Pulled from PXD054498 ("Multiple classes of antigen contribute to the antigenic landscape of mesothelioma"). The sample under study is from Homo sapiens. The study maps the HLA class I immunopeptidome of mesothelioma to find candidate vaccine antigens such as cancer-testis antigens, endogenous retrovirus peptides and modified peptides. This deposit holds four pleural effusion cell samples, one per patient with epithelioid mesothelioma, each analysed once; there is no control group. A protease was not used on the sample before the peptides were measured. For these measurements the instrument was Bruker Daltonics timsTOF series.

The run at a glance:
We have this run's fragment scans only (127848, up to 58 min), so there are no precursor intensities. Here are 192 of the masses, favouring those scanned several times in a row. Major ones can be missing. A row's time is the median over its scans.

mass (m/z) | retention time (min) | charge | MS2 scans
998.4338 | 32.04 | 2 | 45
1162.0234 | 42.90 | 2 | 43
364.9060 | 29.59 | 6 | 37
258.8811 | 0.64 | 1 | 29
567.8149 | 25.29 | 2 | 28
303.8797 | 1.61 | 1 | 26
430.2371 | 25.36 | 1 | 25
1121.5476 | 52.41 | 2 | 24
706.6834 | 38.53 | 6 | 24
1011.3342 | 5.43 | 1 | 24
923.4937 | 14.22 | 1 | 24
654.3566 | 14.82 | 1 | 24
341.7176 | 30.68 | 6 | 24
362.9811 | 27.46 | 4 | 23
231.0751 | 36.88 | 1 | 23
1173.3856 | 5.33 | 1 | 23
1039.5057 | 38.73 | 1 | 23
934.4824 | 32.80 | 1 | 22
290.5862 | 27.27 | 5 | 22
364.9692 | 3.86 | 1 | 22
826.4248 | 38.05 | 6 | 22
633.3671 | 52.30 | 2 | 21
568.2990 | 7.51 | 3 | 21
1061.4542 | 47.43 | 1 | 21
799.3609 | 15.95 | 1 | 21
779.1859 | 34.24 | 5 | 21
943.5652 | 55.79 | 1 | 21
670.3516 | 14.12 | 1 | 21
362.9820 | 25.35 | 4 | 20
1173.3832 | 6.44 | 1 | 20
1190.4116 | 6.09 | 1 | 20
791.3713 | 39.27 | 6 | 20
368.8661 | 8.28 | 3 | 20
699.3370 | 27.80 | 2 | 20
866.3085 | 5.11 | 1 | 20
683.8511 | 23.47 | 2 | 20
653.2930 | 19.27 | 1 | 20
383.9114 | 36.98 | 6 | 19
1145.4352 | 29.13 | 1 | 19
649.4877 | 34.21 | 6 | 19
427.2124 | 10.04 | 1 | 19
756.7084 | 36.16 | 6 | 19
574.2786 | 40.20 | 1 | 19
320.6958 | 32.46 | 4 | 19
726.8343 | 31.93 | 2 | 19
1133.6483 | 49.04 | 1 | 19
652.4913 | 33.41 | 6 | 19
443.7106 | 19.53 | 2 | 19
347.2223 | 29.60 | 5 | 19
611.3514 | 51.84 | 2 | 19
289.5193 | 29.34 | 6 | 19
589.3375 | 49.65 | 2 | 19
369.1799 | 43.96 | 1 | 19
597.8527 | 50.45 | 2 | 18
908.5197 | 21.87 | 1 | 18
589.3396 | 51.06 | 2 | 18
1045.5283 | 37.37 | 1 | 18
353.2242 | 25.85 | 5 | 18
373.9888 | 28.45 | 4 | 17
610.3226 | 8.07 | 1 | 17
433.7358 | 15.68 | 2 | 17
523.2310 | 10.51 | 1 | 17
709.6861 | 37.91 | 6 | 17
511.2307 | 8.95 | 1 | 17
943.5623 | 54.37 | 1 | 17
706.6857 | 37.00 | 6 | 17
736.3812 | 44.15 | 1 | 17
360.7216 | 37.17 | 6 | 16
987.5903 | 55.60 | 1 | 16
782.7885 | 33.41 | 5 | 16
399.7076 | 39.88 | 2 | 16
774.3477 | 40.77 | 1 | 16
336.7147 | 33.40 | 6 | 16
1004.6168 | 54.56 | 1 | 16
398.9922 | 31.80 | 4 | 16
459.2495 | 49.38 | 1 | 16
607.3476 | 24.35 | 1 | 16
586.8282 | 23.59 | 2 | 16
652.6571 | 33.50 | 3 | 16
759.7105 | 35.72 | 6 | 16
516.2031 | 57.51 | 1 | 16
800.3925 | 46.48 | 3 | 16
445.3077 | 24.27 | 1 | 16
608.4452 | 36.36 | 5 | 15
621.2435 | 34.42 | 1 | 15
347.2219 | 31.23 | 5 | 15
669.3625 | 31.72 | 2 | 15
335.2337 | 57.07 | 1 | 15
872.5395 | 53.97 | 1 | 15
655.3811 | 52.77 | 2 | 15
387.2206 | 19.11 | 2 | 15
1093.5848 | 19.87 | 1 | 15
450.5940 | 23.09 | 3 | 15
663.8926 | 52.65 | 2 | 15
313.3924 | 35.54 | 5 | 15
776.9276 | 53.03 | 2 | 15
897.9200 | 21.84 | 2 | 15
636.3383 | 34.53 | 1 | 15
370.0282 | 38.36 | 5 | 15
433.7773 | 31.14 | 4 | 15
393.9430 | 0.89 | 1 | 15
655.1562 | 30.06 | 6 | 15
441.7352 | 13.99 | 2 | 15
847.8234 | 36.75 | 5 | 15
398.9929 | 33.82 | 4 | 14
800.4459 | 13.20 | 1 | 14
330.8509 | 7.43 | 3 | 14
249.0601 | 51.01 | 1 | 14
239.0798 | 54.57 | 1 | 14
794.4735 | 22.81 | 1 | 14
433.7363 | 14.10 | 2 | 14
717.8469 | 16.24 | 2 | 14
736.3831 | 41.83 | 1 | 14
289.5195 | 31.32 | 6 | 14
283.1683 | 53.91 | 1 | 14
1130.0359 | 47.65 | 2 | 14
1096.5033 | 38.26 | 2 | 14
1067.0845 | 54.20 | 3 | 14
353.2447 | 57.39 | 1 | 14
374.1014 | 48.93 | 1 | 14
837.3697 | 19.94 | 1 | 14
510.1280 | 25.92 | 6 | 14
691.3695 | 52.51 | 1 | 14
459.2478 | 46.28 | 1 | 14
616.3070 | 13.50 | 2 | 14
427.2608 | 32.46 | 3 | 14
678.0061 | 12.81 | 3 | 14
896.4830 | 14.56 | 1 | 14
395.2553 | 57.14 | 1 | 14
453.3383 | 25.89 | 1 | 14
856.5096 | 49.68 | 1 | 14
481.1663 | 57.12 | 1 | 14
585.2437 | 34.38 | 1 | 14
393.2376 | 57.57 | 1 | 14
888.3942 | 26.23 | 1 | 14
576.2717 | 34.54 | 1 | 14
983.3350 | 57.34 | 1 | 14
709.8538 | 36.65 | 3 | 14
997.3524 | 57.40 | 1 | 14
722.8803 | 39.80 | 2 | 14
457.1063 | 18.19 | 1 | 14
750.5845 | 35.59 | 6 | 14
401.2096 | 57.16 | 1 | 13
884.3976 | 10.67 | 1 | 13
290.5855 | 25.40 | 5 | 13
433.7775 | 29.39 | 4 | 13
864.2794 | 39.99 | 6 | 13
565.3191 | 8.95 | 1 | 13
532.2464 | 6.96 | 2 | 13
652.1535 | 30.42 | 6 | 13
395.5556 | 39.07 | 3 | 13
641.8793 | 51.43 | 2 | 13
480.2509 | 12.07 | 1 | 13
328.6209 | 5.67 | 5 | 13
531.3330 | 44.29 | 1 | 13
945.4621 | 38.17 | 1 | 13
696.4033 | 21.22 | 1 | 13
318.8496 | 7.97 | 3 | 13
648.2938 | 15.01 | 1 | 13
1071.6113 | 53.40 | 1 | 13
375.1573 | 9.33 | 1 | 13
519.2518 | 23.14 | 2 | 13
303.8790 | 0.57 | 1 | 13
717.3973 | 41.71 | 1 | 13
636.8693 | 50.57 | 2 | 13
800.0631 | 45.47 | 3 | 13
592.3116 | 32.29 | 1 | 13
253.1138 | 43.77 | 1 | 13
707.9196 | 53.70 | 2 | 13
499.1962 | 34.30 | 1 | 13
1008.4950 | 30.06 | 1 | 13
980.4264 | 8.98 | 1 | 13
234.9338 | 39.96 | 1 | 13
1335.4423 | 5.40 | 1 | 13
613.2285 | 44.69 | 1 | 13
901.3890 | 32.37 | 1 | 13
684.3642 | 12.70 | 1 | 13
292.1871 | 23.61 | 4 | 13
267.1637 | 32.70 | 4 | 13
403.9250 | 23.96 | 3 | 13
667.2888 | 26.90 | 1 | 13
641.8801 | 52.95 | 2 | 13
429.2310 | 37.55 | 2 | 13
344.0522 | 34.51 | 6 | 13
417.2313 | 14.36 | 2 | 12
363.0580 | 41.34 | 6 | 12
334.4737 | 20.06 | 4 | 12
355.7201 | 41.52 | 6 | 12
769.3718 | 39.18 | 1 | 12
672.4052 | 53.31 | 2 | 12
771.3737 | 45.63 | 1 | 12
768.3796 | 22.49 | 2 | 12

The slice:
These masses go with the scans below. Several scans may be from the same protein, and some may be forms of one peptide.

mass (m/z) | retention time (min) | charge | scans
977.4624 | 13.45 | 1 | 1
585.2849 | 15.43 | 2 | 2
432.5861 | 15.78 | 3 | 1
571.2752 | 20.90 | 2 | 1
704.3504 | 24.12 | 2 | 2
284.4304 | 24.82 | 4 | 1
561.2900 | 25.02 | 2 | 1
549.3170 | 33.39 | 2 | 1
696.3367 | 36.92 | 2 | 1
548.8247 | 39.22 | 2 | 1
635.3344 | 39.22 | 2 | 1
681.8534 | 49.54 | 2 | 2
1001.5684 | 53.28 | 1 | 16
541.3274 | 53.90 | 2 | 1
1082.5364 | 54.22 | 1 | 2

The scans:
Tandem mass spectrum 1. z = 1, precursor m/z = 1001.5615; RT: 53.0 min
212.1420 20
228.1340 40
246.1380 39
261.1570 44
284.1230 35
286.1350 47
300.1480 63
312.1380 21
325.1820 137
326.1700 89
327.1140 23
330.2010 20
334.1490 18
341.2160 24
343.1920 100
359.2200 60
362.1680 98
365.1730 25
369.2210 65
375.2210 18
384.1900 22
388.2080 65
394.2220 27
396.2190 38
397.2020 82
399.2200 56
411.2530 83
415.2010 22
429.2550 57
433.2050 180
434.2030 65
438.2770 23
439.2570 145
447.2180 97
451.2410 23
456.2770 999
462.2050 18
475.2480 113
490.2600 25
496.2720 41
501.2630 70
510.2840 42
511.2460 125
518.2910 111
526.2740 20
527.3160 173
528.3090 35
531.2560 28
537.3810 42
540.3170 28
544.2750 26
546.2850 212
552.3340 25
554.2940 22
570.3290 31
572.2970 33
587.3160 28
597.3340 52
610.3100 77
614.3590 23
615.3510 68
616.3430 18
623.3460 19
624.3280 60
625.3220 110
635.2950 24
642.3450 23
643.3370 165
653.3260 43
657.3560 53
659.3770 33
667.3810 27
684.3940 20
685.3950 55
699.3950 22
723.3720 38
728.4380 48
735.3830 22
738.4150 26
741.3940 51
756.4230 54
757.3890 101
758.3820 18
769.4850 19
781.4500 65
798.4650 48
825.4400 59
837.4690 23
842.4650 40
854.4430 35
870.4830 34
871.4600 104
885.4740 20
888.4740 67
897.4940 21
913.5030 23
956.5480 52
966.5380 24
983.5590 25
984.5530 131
Assigned peaks:
m/z 246.1380: y2 +NI
m/z 359.2200: y3 +L
m/z 456.2770: y4 +P
m/z 527.3160: y5 +A
m/z 642.3450: y6 +D
m/z 741.3940: y7 +V
m/z 888.4740: y8 +F
m/z 261.1570: b2 +IF
m/z 475.2480: b4 +VD
m/z 546.2850: b5 +A
m/z 643.3370: b6 +P
m/z 756.4230: b7 +L
m/z 870.4830: b8 +N
m/z 228.1340: y2-H2O
m/z 341.2160: y3-H2O
m/z 439.2570: y4-NH3
m/z 510.2840: y5-NH3
m/z 624.3280: y6-H2O
m/z 871.4600: y8-NH3
m/z 625.3220: b6-H2O
m/z 738.4150: b7-H2O
m/z 518.2910: a5
m/z 615.3510: a6
m/z 842.4650: a8
m/z 983.5590: prec-H2O
m/z 984.5530: prec-NH3
m/z 284.1230: DAP internal
m/z 286.1350: VDA internal
m/z 325.1820: PLN internal
m/z 362.1680: FVD internal
m/z 396.2190: APLN internal
m/z 397.2020: DAPL internal
m/z 433.2050: FVDA internal
m/z 434.2030: FVDA internal 13C
Proposed peptide: IFVDAPLNI
Probability correct: 99%
Source protein: Bifunctional 3'-phosphoadenosine 5'-phosphosulfate synthase 2 (PAPSS2, O95340)

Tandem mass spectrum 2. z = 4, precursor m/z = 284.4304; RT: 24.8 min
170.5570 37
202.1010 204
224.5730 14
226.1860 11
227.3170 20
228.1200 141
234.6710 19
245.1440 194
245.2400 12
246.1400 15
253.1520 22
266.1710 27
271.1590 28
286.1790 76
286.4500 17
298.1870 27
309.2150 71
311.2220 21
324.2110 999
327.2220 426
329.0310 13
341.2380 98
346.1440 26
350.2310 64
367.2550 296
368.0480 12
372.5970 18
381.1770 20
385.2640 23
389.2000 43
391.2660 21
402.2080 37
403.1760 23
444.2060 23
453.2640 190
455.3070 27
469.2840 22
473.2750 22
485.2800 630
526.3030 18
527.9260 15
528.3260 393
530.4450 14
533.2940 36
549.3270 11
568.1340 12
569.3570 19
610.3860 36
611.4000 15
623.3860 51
Assigned peaks: none
Proposed peptide: not identified

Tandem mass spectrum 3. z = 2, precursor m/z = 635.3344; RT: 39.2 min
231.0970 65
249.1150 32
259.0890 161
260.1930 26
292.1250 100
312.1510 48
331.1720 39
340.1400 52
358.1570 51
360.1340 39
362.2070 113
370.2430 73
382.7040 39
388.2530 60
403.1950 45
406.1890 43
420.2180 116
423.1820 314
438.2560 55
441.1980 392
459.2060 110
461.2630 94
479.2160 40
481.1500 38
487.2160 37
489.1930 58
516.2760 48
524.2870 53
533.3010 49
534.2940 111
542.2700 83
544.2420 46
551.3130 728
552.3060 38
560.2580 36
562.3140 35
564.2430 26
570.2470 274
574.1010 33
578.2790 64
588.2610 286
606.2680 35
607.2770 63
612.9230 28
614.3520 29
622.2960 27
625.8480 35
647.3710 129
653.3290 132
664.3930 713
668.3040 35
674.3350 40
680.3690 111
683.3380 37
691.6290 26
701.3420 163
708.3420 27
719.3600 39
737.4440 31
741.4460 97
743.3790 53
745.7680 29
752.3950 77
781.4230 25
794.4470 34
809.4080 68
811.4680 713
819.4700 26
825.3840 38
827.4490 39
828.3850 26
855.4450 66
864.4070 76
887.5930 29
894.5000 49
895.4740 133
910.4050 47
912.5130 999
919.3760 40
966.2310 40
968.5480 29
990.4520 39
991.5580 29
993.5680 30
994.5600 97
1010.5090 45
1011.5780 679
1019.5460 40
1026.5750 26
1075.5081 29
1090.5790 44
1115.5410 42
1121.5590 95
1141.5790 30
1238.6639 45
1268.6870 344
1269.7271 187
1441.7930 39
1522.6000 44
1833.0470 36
Assigned peaks:
m/z 260.1930: y2 +KL
m/z 388.2530: y3 +Q
m/z 551.3130: y4 +Y
m/z 664.3930: y5 +I
m/z 811.4680: y6 +F
m/z 912.5130: y7 +T
m/z 1011.5780: y8 +V
m/z 259.0890: b2 +EE
m/z 358.1570: b3 +V
m/z 459.2060: b4 +T
m/z 606.2680: b5 +F
m/z 719.3600: b6 +I
m/z 370.2430: y3-H2O
m/z 533.3010: y4-H2O
m/z 534.2940: y4-NH3
m/z 647.3710: y5-NH3
m/z 794.4470: y6-NH3
m/z 894.5000: y7-H2O
m/z 895.4740: y7-NH3
m/z 993.5680: y8-H2O
m/z 994.5600: y8-NH3
m/z 562.3140: y9-NH3++
m/z 340.1400: b3-H2O
m/z 441.1980: b4-H2O
m/z 588.2610: b5-H2O
m/z 701.3420: b6-H2O
m/z 864.4070: b7-H2O
m/z 1121.5590: b9-NH3
m/z 231.0970: a2
m/z 578.2790: a5
m/z 292.1250: YQ internal
m/z 362.2070: TFI internal
m/z 420.2180: YQK internal
Proposed peptide: EEVTFIYQKL
Probability correct: 99%
Source protein: Coiled-coil domain-containing protein 159 (CCDC159, P0C7I6)

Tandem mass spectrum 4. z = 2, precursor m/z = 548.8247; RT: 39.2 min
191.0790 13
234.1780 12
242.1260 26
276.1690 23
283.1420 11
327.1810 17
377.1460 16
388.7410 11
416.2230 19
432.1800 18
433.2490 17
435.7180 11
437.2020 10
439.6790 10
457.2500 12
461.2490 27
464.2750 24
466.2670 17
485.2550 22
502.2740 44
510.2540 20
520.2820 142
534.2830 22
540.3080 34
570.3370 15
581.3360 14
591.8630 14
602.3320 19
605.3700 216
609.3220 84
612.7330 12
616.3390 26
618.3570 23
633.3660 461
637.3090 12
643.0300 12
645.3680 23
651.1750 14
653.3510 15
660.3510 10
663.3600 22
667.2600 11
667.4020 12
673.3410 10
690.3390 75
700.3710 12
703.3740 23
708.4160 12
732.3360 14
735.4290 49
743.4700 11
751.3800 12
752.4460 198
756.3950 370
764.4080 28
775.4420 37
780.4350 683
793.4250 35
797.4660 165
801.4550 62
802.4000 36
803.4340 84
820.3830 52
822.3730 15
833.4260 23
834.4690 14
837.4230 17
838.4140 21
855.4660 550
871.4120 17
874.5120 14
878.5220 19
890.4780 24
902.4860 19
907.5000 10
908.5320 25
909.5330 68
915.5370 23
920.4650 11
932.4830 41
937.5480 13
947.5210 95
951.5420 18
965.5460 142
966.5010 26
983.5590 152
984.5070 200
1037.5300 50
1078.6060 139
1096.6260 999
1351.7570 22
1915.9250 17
Assigned peaks:
m/z 464.2750: y4
m/z 433.2490: b3 +RYI
m/z 520.2820: b4 +S
m/z 633.3660: b5 +I
m/z 780.4350: b6 +F
m/z 908.5320: b7 +K
m/z 965.5460: b8 +G
m/z 416.2230: b3-NH3
m/z 502.2740: b4-H2O
m/z 616.3390: b5-NH3
m/z 947.5210: b8-H2O
m/z 605.3700: a5
m/z 752.4460: a6
m/z 937.5480: a8
m/z 540.3080: prec-NH3++
m/z 1096.6260: prec
Proposed peptide: RYISIFKGL
Probability correct: 99%
Source protein: Toll-like receptor 8 (TLR8, Q9NR97)

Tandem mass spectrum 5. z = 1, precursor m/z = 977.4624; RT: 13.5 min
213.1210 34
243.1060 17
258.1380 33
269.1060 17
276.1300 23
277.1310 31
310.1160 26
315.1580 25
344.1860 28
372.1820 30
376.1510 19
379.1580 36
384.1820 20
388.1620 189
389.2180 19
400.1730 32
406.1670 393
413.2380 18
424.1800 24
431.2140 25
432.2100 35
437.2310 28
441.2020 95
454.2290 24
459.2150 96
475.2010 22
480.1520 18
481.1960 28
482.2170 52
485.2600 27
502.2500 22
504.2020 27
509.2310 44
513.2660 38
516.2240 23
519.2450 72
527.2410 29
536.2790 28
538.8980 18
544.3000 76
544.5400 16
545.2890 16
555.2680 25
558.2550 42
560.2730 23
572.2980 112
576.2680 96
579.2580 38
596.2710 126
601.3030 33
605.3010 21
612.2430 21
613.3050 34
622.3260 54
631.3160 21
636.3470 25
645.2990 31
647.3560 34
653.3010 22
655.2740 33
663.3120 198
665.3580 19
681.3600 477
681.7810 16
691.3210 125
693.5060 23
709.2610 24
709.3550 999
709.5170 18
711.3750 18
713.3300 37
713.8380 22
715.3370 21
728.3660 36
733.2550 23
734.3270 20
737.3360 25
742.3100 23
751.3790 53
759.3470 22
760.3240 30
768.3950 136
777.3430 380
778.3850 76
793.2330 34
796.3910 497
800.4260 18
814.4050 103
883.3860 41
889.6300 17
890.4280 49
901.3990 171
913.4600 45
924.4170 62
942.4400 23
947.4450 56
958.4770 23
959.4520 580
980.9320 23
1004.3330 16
Assigned peaks:
m/z 269.1060: y2 +SY
m/z 406.1670: y3 +H
m/z 519.2450: y4 +L
m/z 576.2680: y5 +G
m/z 663.3120: y6 +S
m/z 777.3430: y7 +N
m/z 890.4280: y8 +I
m/z 315.1580: b3 +SIN
m/z 459.2150: b5 +SG
m/z 572.2980: b6 +L
m/z 709.3550: b7 +H
m/z 796.3910: b8 +S
m/z 388.1620: y3-H2O
m/z 558.2550: y5-H2O
m/z 645.2990: y6-H2O
m/z 759.3470: y7-H2O
m/z 760.3240: y7-NH3
m/z 384.1820: b4-H2O
m/z 441.2020: b5-H2O
m/z 555.2680: b6-NH3
m/z 778.3850: b8-H2O
m/z 431.2140: a5
m/z 544.3000: a6
m/z 681.3600: a7
m/z 768.3950: a8
m/z 959.4520: prec-H2O
m/z 258.1380: SGL internal
m/z 372.1820: INSG internal
Proposed peptide: SINSGLHSY
Probability correct: 99%
Source protein: Hepatocyte growth factor receptor (MET, P08581)

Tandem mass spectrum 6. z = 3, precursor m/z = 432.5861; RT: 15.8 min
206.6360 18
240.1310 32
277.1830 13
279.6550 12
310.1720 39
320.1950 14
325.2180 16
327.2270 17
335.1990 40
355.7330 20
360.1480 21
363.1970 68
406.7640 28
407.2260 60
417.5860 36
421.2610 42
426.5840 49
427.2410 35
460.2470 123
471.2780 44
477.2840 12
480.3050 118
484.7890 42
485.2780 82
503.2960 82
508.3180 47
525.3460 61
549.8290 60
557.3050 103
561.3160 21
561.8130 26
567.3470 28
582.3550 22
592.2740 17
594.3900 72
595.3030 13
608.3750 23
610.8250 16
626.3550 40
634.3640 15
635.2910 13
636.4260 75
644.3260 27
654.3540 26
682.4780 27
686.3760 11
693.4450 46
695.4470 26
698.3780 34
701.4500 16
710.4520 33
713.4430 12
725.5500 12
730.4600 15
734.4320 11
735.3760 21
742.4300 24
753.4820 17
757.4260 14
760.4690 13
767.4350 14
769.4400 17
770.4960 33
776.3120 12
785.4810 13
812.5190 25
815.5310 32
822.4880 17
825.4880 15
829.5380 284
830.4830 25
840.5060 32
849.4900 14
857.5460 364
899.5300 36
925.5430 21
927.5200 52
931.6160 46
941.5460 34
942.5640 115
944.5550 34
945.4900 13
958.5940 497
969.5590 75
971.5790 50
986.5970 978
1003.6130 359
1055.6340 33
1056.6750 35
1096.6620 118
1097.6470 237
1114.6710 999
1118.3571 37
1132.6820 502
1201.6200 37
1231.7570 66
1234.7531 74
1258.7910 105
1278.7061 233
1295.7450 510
Assigned peaks:
m/z 310.1720: y2 +KY
m/z 206.6360: b3++ +RVR
m/z 525.3460: b4 +L
m/z 327.2270: b5++ +K
m/z 710.4520: b6 +G
m/z 355.7330: b6++
m/z 857.5460: b7 +F
m/z 986.5970: b8 +E
m/z 1114.6710: b9 +K
m/z 561.3160: y9-H2O++
m/z 561.8130: y9-NH3++
m/z 508.3180: b4-NH3
m/z 636.4260: b5-NH3
m/z 693.4450: b6-NH3
m/z 840.5060: b7-NH3
m/z 969.5590: b8-NH3
m/z 484.7890: b8-H2O++
m/z 485.2780: b8-NH3++
m/z 1096.6620: b9-H2O
m/z 1097.6470: b9-NH3
m/z 682.4780: a6
m/z 829.5380: a7
m/z 426.5840: prec-H2O+++
m/z 1295.7450: prec
Proposed peptide: RVRLKGFEKY
Probability correct: 95%
Source protein: Signal-induced proliferation-associated 1-like protein 1 (SIPA1L1, O43166)

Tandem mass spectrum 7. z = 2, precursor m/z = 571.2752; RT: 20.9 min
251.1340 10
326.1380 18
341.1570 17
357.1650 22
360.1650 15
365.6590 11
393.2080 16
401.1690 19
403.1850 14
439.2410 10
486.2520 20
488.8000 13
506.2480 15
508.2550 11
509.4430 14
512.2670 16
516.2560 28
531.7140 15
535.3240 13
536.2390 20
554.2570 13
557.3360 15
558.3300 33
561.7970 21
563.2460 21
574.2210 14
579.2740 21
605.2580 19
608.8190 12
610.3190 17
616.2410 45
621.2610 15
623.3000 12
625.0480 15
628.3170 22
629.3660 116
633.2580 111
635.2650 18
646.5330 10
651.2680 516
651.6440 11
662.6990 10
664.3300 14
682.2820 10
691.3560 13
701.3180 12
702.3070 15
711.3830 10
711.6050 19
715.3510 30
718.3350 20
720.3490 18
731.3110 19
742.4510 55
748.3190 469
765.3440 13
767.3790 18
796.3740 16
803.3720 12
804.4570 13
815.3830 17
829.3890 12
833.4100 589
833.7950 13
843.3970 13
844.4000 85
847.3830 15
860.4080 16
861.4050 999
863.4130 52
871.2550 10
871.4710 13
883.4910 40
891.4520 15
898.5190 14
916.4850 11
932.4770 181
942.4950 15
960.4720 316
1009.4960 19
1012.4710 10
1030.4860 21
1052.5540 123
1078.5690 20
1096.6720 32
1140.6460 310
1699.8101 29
Assigned peaks:
m/z 891.4520: y7
m/z 536.2390: b4
m/z 651.2680: b5 +D
m/z 326.1380: b5++
m/z 748.3190: b6 +P
m/z 861.4050: b7 +I
m/z 960.4720: b8 +V
m/z 633.2580: b5-H2O
m/z 365.6590: b6-H2O++
m/z 843.3970: b7-H2O
m/z 508.2550: a4
m/z 833.4100: a7
m/z 932.4770: a8
m/z 401.1690: RED internal
Proposed peptide: SYREDPIVY
Probability correct: 99%
Source protein: Hepatocyte growth factor receptor (MET, P08581)

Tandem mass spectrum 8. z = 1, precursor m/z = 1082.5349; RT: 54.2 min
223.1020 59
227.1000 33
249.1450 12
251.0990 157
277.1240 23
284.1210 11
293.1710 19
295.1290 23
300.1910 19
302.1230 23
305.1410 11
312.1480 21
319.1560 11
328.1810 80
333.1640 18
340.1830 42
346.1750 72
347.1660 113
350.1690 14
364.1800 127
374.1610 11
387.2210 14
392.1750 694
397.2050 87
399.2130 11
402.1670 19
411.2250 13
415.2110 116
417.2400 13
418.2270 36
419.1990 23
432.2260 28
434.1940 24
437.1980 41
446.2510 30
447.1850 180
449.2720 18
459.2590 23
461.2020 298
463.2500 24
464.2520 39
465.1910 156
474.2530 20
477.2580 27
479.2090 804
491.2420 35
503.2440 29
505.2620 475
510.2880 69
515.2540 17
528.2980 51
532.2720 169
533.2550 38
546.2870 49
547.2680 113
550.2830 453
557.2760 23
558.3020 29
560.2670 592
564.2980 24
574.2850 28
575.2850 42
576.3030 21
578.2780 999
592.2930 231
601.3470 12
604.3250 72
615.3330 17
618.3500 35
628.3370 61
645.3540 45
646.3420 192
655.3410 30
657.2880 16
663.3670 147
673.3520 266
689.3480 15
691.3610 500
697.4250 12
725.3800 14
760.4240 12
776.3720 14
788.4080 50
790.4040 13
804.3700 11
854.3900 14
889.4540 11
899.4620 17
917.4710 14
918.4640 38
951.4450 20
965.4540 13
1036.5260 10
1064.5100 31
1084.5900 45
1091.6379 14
Assigned peaks:
m/z 295.1290: y2 +EF
m/z 392.1750: y3 +P
m/z 505.2620: y4 +L
m/z 604.3250: y5 +V
m/z 251.0990: b2 +SY
m/z 364.1800: b3 +I
m/z 479.2090: b4 +D
m/z 578.2780: b5 +V
m/z 691.3610: b6 +L
m/z 788.4080: b7 +P
m/z 917.4710: b8 +E
m/z 374.1610: y3-H2O
m/z 461.2020: b4-H2O
m/z 560.2670: b5-H2O
m/z 673.3520: b6-H2O
m/z 899.4620: b8-H2O
m/z 223.1020: a2
m/z 550.2830: a5
m/z 663.3670: a6
m/z 760.4240: a7
m/z 889.4540: a8
m/z 1064.5100: prec-H2O
m/z 227.1000: PE internal
m/z 328.1810: IDV internal
m/z 340.1830: LPE internal
m/z 491.2420: YIDV internal
Proposed peptide: SYIDVLPEF
Probability correct: 99%
Source protein: Hepatocyte growth factor receptor (MET, P08581)

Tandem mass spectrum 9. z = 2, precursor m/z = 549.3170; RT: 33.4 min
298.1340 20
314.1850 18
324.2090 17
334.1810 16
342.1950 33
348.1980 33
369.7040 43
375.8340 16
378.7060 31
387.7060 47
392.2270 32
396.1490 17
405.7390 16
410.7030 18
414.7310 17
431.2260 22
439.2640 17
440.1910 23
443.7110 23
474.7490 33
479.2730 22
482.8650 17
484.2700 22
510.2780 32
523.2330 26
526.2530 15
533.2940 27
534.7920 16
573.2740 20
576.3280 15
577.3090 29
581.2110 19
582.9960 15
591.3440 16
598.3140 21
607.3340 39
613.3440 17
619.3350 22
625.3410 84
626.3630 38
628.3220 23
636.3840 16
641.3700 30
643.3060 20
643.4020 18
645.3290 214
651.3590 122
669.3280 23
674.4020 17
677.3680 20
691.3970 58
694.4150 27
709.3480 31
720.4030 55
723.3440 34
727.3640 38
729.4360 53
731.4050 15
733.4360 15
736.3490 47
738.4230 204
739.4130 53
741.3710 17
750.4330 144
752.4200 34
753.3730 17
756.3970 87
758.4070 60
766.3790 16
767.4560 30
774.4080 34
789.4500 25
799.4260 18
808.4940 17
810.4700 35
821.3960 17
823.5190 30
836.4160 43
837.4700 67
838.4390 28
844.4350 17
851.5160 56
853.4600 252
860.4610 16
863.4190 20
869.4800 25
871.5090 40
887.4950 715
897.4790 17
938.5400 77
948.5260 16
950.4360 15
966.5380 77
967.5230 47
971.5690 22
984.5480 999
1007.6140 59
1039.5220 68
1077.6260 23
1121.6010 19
Assigned peaks:
m/z 651.3590: y5
m/z 750.4330: y6 +V
m/z 887.4950: y7 +H
m/z 984.5480: y8 +P
m/z 348.1980: b3 +IPH
m/z 738.4230: b6 +VKY
m/z 369.7040: b6++
m/z 851.5160: b7 +L
m/z 966.5380: b8 +D
m/z 342.1950: y3-H2O
m/z 869.4800: y7-H2O
m/z 967.5230: y8-NH3
m/z 484.2700: y8-NH3++
m/z 720.4030: b6-H2O
m/z 948.5260: b8-H2O
m/z 474.7490: b8-H2O++
m/z 823.5190: a7
m/z 938.5400: a8
m/z 334.1810: PHV internal
m/z 625.3410: PHVKY internal
Proposed peptide: IPHVKYLDL
Probability correct: 99%
Source protein: Toll-like receptor 8 (TLR8, Q9NR97)

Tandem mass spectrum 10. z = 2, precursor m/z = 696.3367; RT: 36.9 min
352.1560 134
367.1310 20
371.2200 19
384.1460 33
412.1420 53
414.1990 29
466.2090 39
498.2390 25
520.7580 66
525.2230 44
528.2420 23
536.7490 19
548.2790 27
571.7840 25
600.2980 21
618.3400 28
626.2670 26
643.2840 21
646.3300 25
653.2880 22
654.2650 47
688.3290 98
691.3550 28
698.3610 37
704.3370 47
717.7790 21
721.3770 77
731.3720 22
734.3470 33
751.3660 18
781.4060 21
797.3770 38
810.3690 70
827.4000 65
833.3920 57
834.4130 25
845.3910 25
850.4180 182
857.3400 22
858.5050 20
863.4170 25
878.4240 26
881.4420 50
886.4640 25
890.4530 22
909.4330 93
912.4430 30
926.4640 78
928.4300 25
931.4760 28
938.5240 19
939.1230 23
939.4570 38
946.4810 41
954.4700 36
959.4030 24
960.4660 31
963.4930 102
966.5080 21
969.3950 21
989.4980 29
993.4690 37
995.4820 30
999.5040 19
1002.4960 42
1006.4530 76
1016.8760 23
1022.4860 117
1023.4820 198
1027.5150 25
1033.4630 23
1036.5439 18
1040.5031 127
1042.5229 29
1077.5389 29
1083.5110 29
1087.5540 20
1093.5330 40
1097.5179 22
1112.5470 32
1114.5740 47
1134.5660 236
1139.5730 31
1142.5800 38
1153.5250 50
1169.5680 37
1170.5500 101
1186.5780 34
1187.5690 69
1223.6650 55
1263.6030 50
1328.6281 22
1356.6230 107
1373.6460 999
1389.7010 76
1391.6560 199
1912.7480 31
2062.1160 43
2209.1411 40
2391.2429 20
Assigned peaks:
m/z 352.1560: y2 +FW
m/z 466.2090: y3 +N
m/z 721.3770: y5 +RV
m/z 850.4180: y6 +E
m/z 963.4930: y7 +L
m/z 1077.5389: y8 +N
m/z 1134.5660: y9 +G
m/z 1263.6030: y10 +E
m/z 827.4000: b7
m/z 414.1990: b7++
m/z 926.4640: b8 +V
m/z 1040.5031: b9 +N
m/z 520.7580: b9++
m/z 1187.5690: b10 +F
m/z 704.3370: y5-NH3
m/z 833.3920: y6-NH3
m/z 946.4810: y7-NH3
m/z 412.1420: b4-NH3
m/z 525.2230: b5-NH3
m/z 653.2880: b6-H2O
m/z 654.2650: b6-NH3
m/z 810.3690: b7-NH3
m/z 909.4330: b8-NH3
m/z 1022.4860: b9-H2O
m/z 1023.4820: b9-NH3
m/z 1169.5680: b10-H2O
m/z 1170.5500: b10-NH3
m/z 1391.6560: prec
Proposed peptide: QEGNLERVNFW
Probability correct: 99%
Source protein: Transmembrane emp24 domain-containing protein 1 (TMED1, Q13445)

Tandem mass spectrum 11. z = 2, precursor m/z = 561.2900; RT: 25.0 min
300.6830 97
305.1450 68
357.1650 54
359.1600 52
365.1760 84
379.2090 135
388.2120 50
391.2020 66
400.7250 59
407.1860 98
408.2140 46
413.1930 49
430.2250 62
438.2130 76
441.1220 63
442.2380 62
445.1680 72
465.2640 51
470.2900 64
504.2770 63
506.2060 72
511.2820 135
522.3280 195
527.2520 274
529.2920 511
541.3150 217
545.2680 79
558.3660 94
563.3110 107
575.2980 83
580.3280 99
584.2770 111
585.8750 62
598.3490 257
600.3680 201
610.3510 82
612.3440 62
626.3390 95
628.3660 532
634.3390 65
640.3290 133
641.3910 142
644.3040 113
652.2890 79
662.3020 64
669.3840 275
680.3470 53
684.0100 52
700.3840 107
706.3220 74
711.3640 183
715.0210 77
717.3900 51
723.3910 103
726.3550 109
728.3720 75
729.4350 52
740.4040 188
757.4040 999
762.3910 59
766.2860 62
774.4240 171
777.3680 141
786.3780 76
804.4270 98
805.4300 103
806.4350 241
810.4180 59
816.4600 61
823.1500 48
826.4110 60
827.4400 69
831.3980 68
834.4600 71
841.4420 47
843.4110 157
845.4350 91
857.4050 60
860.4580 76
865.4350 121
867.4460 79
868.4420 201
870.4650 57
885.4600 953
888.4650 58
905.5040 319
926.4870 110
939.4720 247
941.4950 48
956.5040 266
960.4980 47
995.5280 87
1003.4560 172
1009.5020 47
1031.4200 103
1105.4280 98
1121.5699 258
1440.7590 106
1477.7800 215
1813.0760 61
Assigned peaks:
m/z 365.1760: y3 +QAF
m/z 834.4600: y7
m/z 905.5040: y8 +A
m/z 529.2920: b5
m/z 628.3660: b6 +V
m/z 757.4040: b7 +E
m/z 379.2090: b7++
m/z 885.4600: b8 +Q
m/z 956.5040: b9 +A
m/z 575.2980: y5-H2O
m/z 816.4600: y7-H2O
m/z 888.4650: y8-NH3
m/z 511.2820: b5-H2O
m/z 610.3510: b6-H2O
m/z 740.4040: b7-NH3
m/z 867.4460: b8-H2O
m/z 868.4420: b8-NH3
m/z 939.4720: b9-NH3
m/z 600.3680: a6
m/z 1121.5699: prec
m/z 470.2900: KLVE internal
Proposed peptide: SEAKLVEQAF
Probability correct: 99%
Source protein: Forkhead box protein K1 (FOXK1, P85037)

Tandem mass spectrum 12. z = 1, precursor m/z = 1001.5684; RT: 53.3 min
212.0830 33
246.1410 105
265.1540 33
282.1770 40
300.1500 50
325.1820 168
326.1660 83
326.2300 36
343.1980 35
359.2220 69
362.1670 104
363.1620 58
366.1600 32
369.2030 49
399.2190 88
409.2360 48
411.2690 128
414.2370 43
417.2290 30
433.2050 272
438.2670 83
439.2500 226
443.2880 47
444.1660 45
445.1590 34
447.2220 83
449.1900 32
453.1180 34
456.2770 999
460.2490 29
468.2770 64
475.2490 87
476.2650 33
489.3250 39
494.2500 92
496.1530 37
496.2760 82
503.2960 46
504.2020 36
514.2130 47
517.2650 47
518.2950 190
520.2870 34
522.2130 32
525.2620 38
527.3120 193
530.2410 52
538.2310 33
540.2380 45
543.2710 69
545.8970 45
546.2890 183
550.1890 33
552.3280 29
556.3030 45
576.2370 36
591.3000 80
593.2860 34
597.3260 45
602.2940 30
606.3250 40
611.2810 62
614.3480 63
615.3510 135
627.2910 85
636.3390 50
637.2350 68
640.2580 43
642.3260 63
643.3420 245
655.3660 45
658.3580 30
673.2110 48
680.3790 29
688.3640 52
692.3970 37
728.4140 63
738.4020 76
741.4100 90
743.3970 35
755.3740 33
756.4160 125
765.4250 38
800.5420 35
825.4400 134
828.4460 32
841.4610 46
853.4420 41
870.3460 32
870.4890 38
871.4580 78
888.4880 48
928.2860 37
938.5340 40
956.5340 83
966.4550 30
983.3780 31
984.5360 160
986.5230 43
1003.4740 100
Same precursor as scan 1 and at about the same time. Shared peaks include scan 1's b7, b8, y2, y3, y4, y5, y7 and y8.
Assigned peaks:
m/z 246.1410: y2 +NI
m/z 359.2220: y3 +L
m/z 456.2770: y4 +P
m/z 527.3120: y5 +A
m/z 642.3260: y6 +D
m/z 741.4100: y7 +V
m/z 888.4880: y8 +F
m/z 475.2490: b4
m/z 546.2890: b5 +A
m/z 643.3420: b6 +P
m/z 756.4160: b7 +L
m/z 870.4890: b8 +N
m/z 438.2670: y4-H2O
m/z 439.2500: y4-NH3
m/z 871.4580: y8-NH3
m/z 738.4020: b7-H2O
m/z 853.4420: b8-NH3
m/z 518.2950: a5
m/z 615.3510: a6
m/z 984.5360: prec-NH3
m/z 282.1770: APL internal
m/z 325.1820: PLN internal
m/z 362.1670: FVD internal
m/z 433.2050: FVDA internal
Proposed peptide: IFVDAPLNI
Probability correct: 99%
Source protein: Bifunctional 3'-phosphoadenosine 5'-phosphosulfate synthase 2 (PAPSS2, O95340)

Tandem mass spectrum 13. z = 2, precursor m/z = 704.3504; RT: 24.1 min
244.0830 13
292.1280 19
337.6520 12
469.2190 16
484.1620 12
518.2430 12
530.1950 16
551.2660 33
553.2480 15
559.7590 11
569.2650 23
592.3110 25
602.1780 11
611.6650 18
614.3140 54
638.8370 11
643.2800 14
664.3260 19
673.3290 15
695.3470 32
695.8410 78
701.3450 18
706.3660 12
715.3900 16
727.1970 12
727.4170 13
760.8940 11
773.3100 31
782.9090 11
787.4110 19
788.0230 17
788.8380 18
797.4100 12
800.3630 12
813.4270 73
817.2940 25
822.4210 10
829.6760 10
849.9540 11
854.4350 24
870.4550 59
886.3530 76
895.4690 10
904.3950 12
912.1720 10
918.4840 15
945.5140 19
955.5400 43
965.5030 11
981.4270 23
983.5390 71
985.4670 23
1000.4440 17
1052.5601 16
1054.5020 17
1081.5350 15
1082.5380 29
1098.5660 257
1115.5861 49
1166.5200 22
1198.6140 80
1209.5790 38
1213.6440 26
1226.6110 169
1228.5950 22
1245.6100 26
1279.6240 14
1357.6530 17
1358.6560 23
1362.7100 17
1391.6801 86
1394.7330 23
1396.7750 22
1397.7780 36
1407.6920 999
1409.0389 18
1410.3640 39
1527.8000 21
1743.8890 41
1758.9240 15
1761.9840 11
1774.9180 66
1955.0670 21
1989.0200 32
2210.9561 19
Assigned peaks:
m/z 1166.5200: y9
m/z 813.4270: b6
m/z 870.4550: b7 +G
m/z 983.5390: b8 +L
m/z 1098.5660: b9 +D
m/z 292.1280: y2-H2O
m/z 1081.5350: b9-NH3
m/z 955.5400: a8
m/z 695.3470: prec-H2O++
m/z 695.8410: prec-NH3++
m/z 1407.6920: prec
Proposed peptide: KIRWNDGLDQY
Probability correct: 99%
Source protein: Bifunctional 3'-phosphoadenosine 5'-phosphosulfate synthase 2 (PAPSS2, O95340)

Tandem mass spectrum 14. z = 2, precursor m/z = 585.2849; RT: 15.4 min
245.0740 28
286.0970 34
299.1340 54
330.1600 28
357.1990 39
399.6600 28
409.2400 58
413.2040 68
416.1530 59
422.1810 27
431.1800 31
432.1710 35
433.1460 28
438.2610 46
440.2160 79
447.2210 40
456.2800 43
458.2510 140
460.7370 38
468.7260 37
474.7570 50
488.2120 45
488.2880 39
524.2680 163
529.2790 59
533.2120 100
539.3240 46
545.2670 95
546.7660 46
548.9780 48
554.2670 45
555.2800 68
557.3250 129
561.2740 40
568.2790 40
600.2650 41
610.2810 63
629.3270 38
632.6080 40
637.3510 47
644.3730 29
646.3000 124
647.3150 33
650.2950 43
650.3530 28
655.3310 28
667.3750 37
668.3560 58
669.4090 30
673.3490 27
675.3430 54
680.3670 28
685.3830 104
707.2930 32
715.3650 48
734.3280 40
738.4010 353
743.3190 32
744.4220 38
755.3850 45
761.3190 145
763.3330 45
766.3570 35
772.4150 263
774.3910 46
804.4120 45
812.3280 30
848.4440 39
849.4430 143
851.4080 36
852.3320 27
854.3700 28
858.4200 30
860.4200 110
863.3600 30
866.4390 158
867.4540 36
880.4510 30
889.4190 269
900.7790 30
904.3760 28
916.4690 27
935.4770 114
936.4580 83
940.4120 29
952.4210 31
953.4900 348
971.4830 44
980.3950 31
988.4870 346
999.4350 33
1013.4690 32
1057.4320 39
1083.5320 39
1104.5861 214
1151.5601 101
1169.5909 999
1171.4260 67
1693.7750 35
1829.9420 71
Assigned peaks:
m/z 409.2400: y3 +KVY
m/z 524.2680: y4 +D
m/z 637.3510: y5 +L
m/z 738.4010: y6 +T
m/z 866.4390: y7 +Q
m/z 953.4900: y8 +S
m/z 432.1710: b4
m/z 533.2120: b5 +T
m/z 646.3000: b6 +L
m/z 761.3190: b7 +D
m/z 889.4190: b8 +K
m/z 988.4870: b9 +V
m/z 848.4440: y7-H2O
m/z 849.4430: y7-NH3
m/z 935.4770: y8-H2O
m/z 936.4580: y8-NH3
m/z 468.7260: y8-NH3++
m/z 286.0970: b3-H2O
m/z 743.3190: b7-H2O
m/z 971.4830: b9-NH3
m/z 330.1600: TLD internal
m/z 456.2800: LDKV internal
m/z 458.2510: TLDK internal
m/z 867.4540: y7 13C
Proposed peptide: SESQTLDKVY
Probability correct: 99%
Source protein: Caspase-8 (CASP8, Q14790)

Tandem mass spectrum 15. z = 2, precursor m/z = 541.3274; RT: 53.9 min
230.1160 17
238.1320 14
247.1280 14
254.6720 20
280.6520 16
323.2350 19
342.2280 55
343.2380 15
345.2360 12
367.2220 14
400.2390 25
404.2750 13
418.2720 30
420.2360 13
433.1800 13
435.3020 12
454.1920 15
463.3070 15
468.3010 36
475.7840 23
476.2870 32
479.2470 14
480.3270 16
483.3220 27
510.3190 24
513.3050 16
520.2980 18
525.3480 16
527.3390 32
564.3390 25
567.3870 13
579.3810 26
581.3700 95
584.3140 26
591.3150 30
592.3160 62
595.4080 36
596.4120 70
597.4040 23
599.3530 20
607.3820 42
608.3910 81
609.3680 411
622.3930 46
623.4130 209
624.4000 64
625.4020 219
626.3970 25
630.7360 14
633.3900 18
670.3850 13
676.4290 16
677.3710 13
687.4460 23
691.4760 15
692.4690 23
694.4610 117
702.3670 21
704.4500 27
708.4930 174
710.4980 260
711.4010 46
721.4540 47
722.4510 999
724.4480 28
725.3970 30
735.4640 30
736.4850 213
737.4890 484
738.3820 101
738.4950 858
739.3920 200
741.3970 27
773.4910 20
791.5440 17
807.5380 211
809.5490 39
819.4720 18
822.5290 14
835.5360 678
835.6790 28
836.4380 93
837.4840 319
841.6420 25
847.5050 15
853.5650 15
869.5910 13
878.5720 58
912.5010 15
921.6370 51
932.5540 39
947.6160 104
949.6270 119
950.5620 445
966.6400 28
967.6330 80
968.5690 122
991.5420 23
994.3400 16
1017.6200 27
Assigned peaks:
m/z 247.1280: y2 +DL
m/z 968.5690: y8
m/z 480.3270: b4
m/z 609.3680: b5 +E
m/z 722.4510: b6 +I
m/z 835.5360: b7 +L
m/z 418.2720: b7++
m/z 950.5620: b8 +D
m/z 475.7840: b8++
m/z 932.5540: b8-H2O
m/z 581.3700: a5
m/z 694.4610: a6
m/z 807.5380: a7
Proposed peptide: LPRLEILDL
Probability correct: 99%
Source protein: Toll-like receptor 8 (TLR8, Q9NR97)

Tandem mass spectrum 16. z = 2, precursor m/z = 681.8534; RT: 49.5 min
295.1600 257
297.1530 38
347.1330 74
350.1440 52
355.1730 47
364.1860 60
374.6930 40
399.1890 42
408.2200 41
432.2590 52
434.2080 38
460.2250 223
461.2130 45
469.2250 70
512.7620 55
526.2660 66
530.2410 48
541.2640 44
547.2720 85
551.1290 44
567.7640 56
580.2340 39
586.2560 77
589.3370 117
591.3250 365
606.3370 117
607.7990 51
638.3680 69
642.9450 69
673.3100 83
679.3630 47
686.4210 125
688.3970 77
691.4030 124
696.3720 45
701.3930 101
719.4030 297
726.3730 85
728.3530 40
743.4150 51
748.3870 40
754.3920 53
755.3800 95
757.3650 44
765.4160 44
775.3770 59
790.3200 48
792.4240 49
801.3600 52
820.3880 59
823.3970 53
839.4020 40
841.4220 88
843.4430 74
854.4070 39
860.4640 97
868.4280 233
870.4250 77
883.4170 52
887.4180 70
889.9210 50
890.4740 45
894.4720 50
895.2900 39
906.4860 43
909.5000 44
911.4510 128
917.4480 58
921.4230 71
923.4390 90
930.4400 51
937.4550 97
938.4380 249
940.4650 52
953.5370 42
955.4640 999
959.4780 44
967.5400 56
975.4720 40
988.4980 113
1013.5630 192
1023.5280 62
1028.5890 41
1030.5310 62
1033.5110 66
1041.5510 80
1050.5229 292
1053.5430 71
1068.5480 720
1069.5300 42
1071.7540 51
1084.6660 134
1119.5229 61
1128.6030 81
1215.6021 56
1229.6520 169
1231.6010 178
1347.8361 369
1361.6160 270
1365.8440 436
Assigned peaks:
m/z 295.1600: y2 +YI
m/z 1013.5630: y8
m/z 350.1440: b2 +YW
m/z 591.3250: b4 +KI
m/z 754.3920: b5 +Y
m/z 868.4280: b6 +N
m/z 955.4640: b7 +S
m/z 1068.5480: b8 +I
m/z 1231.6010: b9 +Y
m/z 460.2250: b3-H2O
m/z 461.2130: b3-NH3
m/z 937.4550: b7-H2O
m/z 938.4380: b7-NH3
m/z 469.2250: b7-H2O++
m/z 1050.5229: b8-H2O
m/z 526.2660: b8-NH3++
m/z 607.7990: b9-NH3++
m/z 364.1860: SIY internal
Proposed peptide: YWKIYNSIYI
Probability correct: 99%
Source protein: Splicing factor 3B subunit 1 (SF3B1, O75533)

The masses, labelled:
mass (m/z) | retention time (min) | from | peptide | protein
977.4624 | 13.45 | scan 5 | SINSGLHSY | MET
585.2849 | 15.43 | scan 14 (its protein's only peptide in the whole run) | SESQTLDKVY | CASP8 (rests on one peptide)
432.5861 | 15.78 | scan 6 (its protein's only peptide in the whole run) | RVRLKGFEKY | SIPA1L1 (rests on one peptide)
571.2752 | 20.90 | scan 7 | SYREDPIVY | MET
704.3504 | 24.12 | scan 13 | KIRWNDGLDQY | PAPSS2
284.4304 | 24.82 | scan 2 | unknown | -
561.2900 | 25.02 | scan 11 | SEAKLVEQAF | FOXK1
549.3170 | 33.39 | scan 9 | IPHVKYLDL | TLR8
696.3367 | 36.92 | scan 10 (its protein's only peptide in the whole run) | QEGNLERVNFW | TMED1 (rests on one peptide)
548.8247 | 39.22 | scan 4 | RYISIFKGL | TLR8
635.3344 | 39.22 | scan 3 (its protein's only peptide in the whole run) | EEVTFIYQKL | CCDC159 (rests on one peptide)
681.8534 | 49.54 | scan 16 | YWKIYNSIYI | SF3B1
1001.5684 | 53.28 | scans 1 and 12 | IFVDAPLNI | PAPSS2
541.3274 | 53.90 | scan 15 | LPRLEILDL | TLR8
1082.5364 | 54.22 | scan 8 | SYIDVLPEF | MET

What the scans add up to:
- Scans 1, 12 and 13: 2 peptides of Bifunctional 3'-phosphoadenosine 5'-phosphosulfate synthase 2 (PAPSS2, O95340). These scans cover residues 146-154 and 376-386 of its 614 residues.
- Scans 4, 9 and 15: 3 peptides of Toll-like receptor 8 (TLR8, Q9NR97). These scans cover residues 336-344, 529-537 and 630-638 of its 1041 residues.
- Scans 5, 7 and 8: 3 peptides of Hepatocyte growth factor receptor (MET, P08581). These scans cover residues 233-241, 283-291 and 737-745 of its 1390 residues.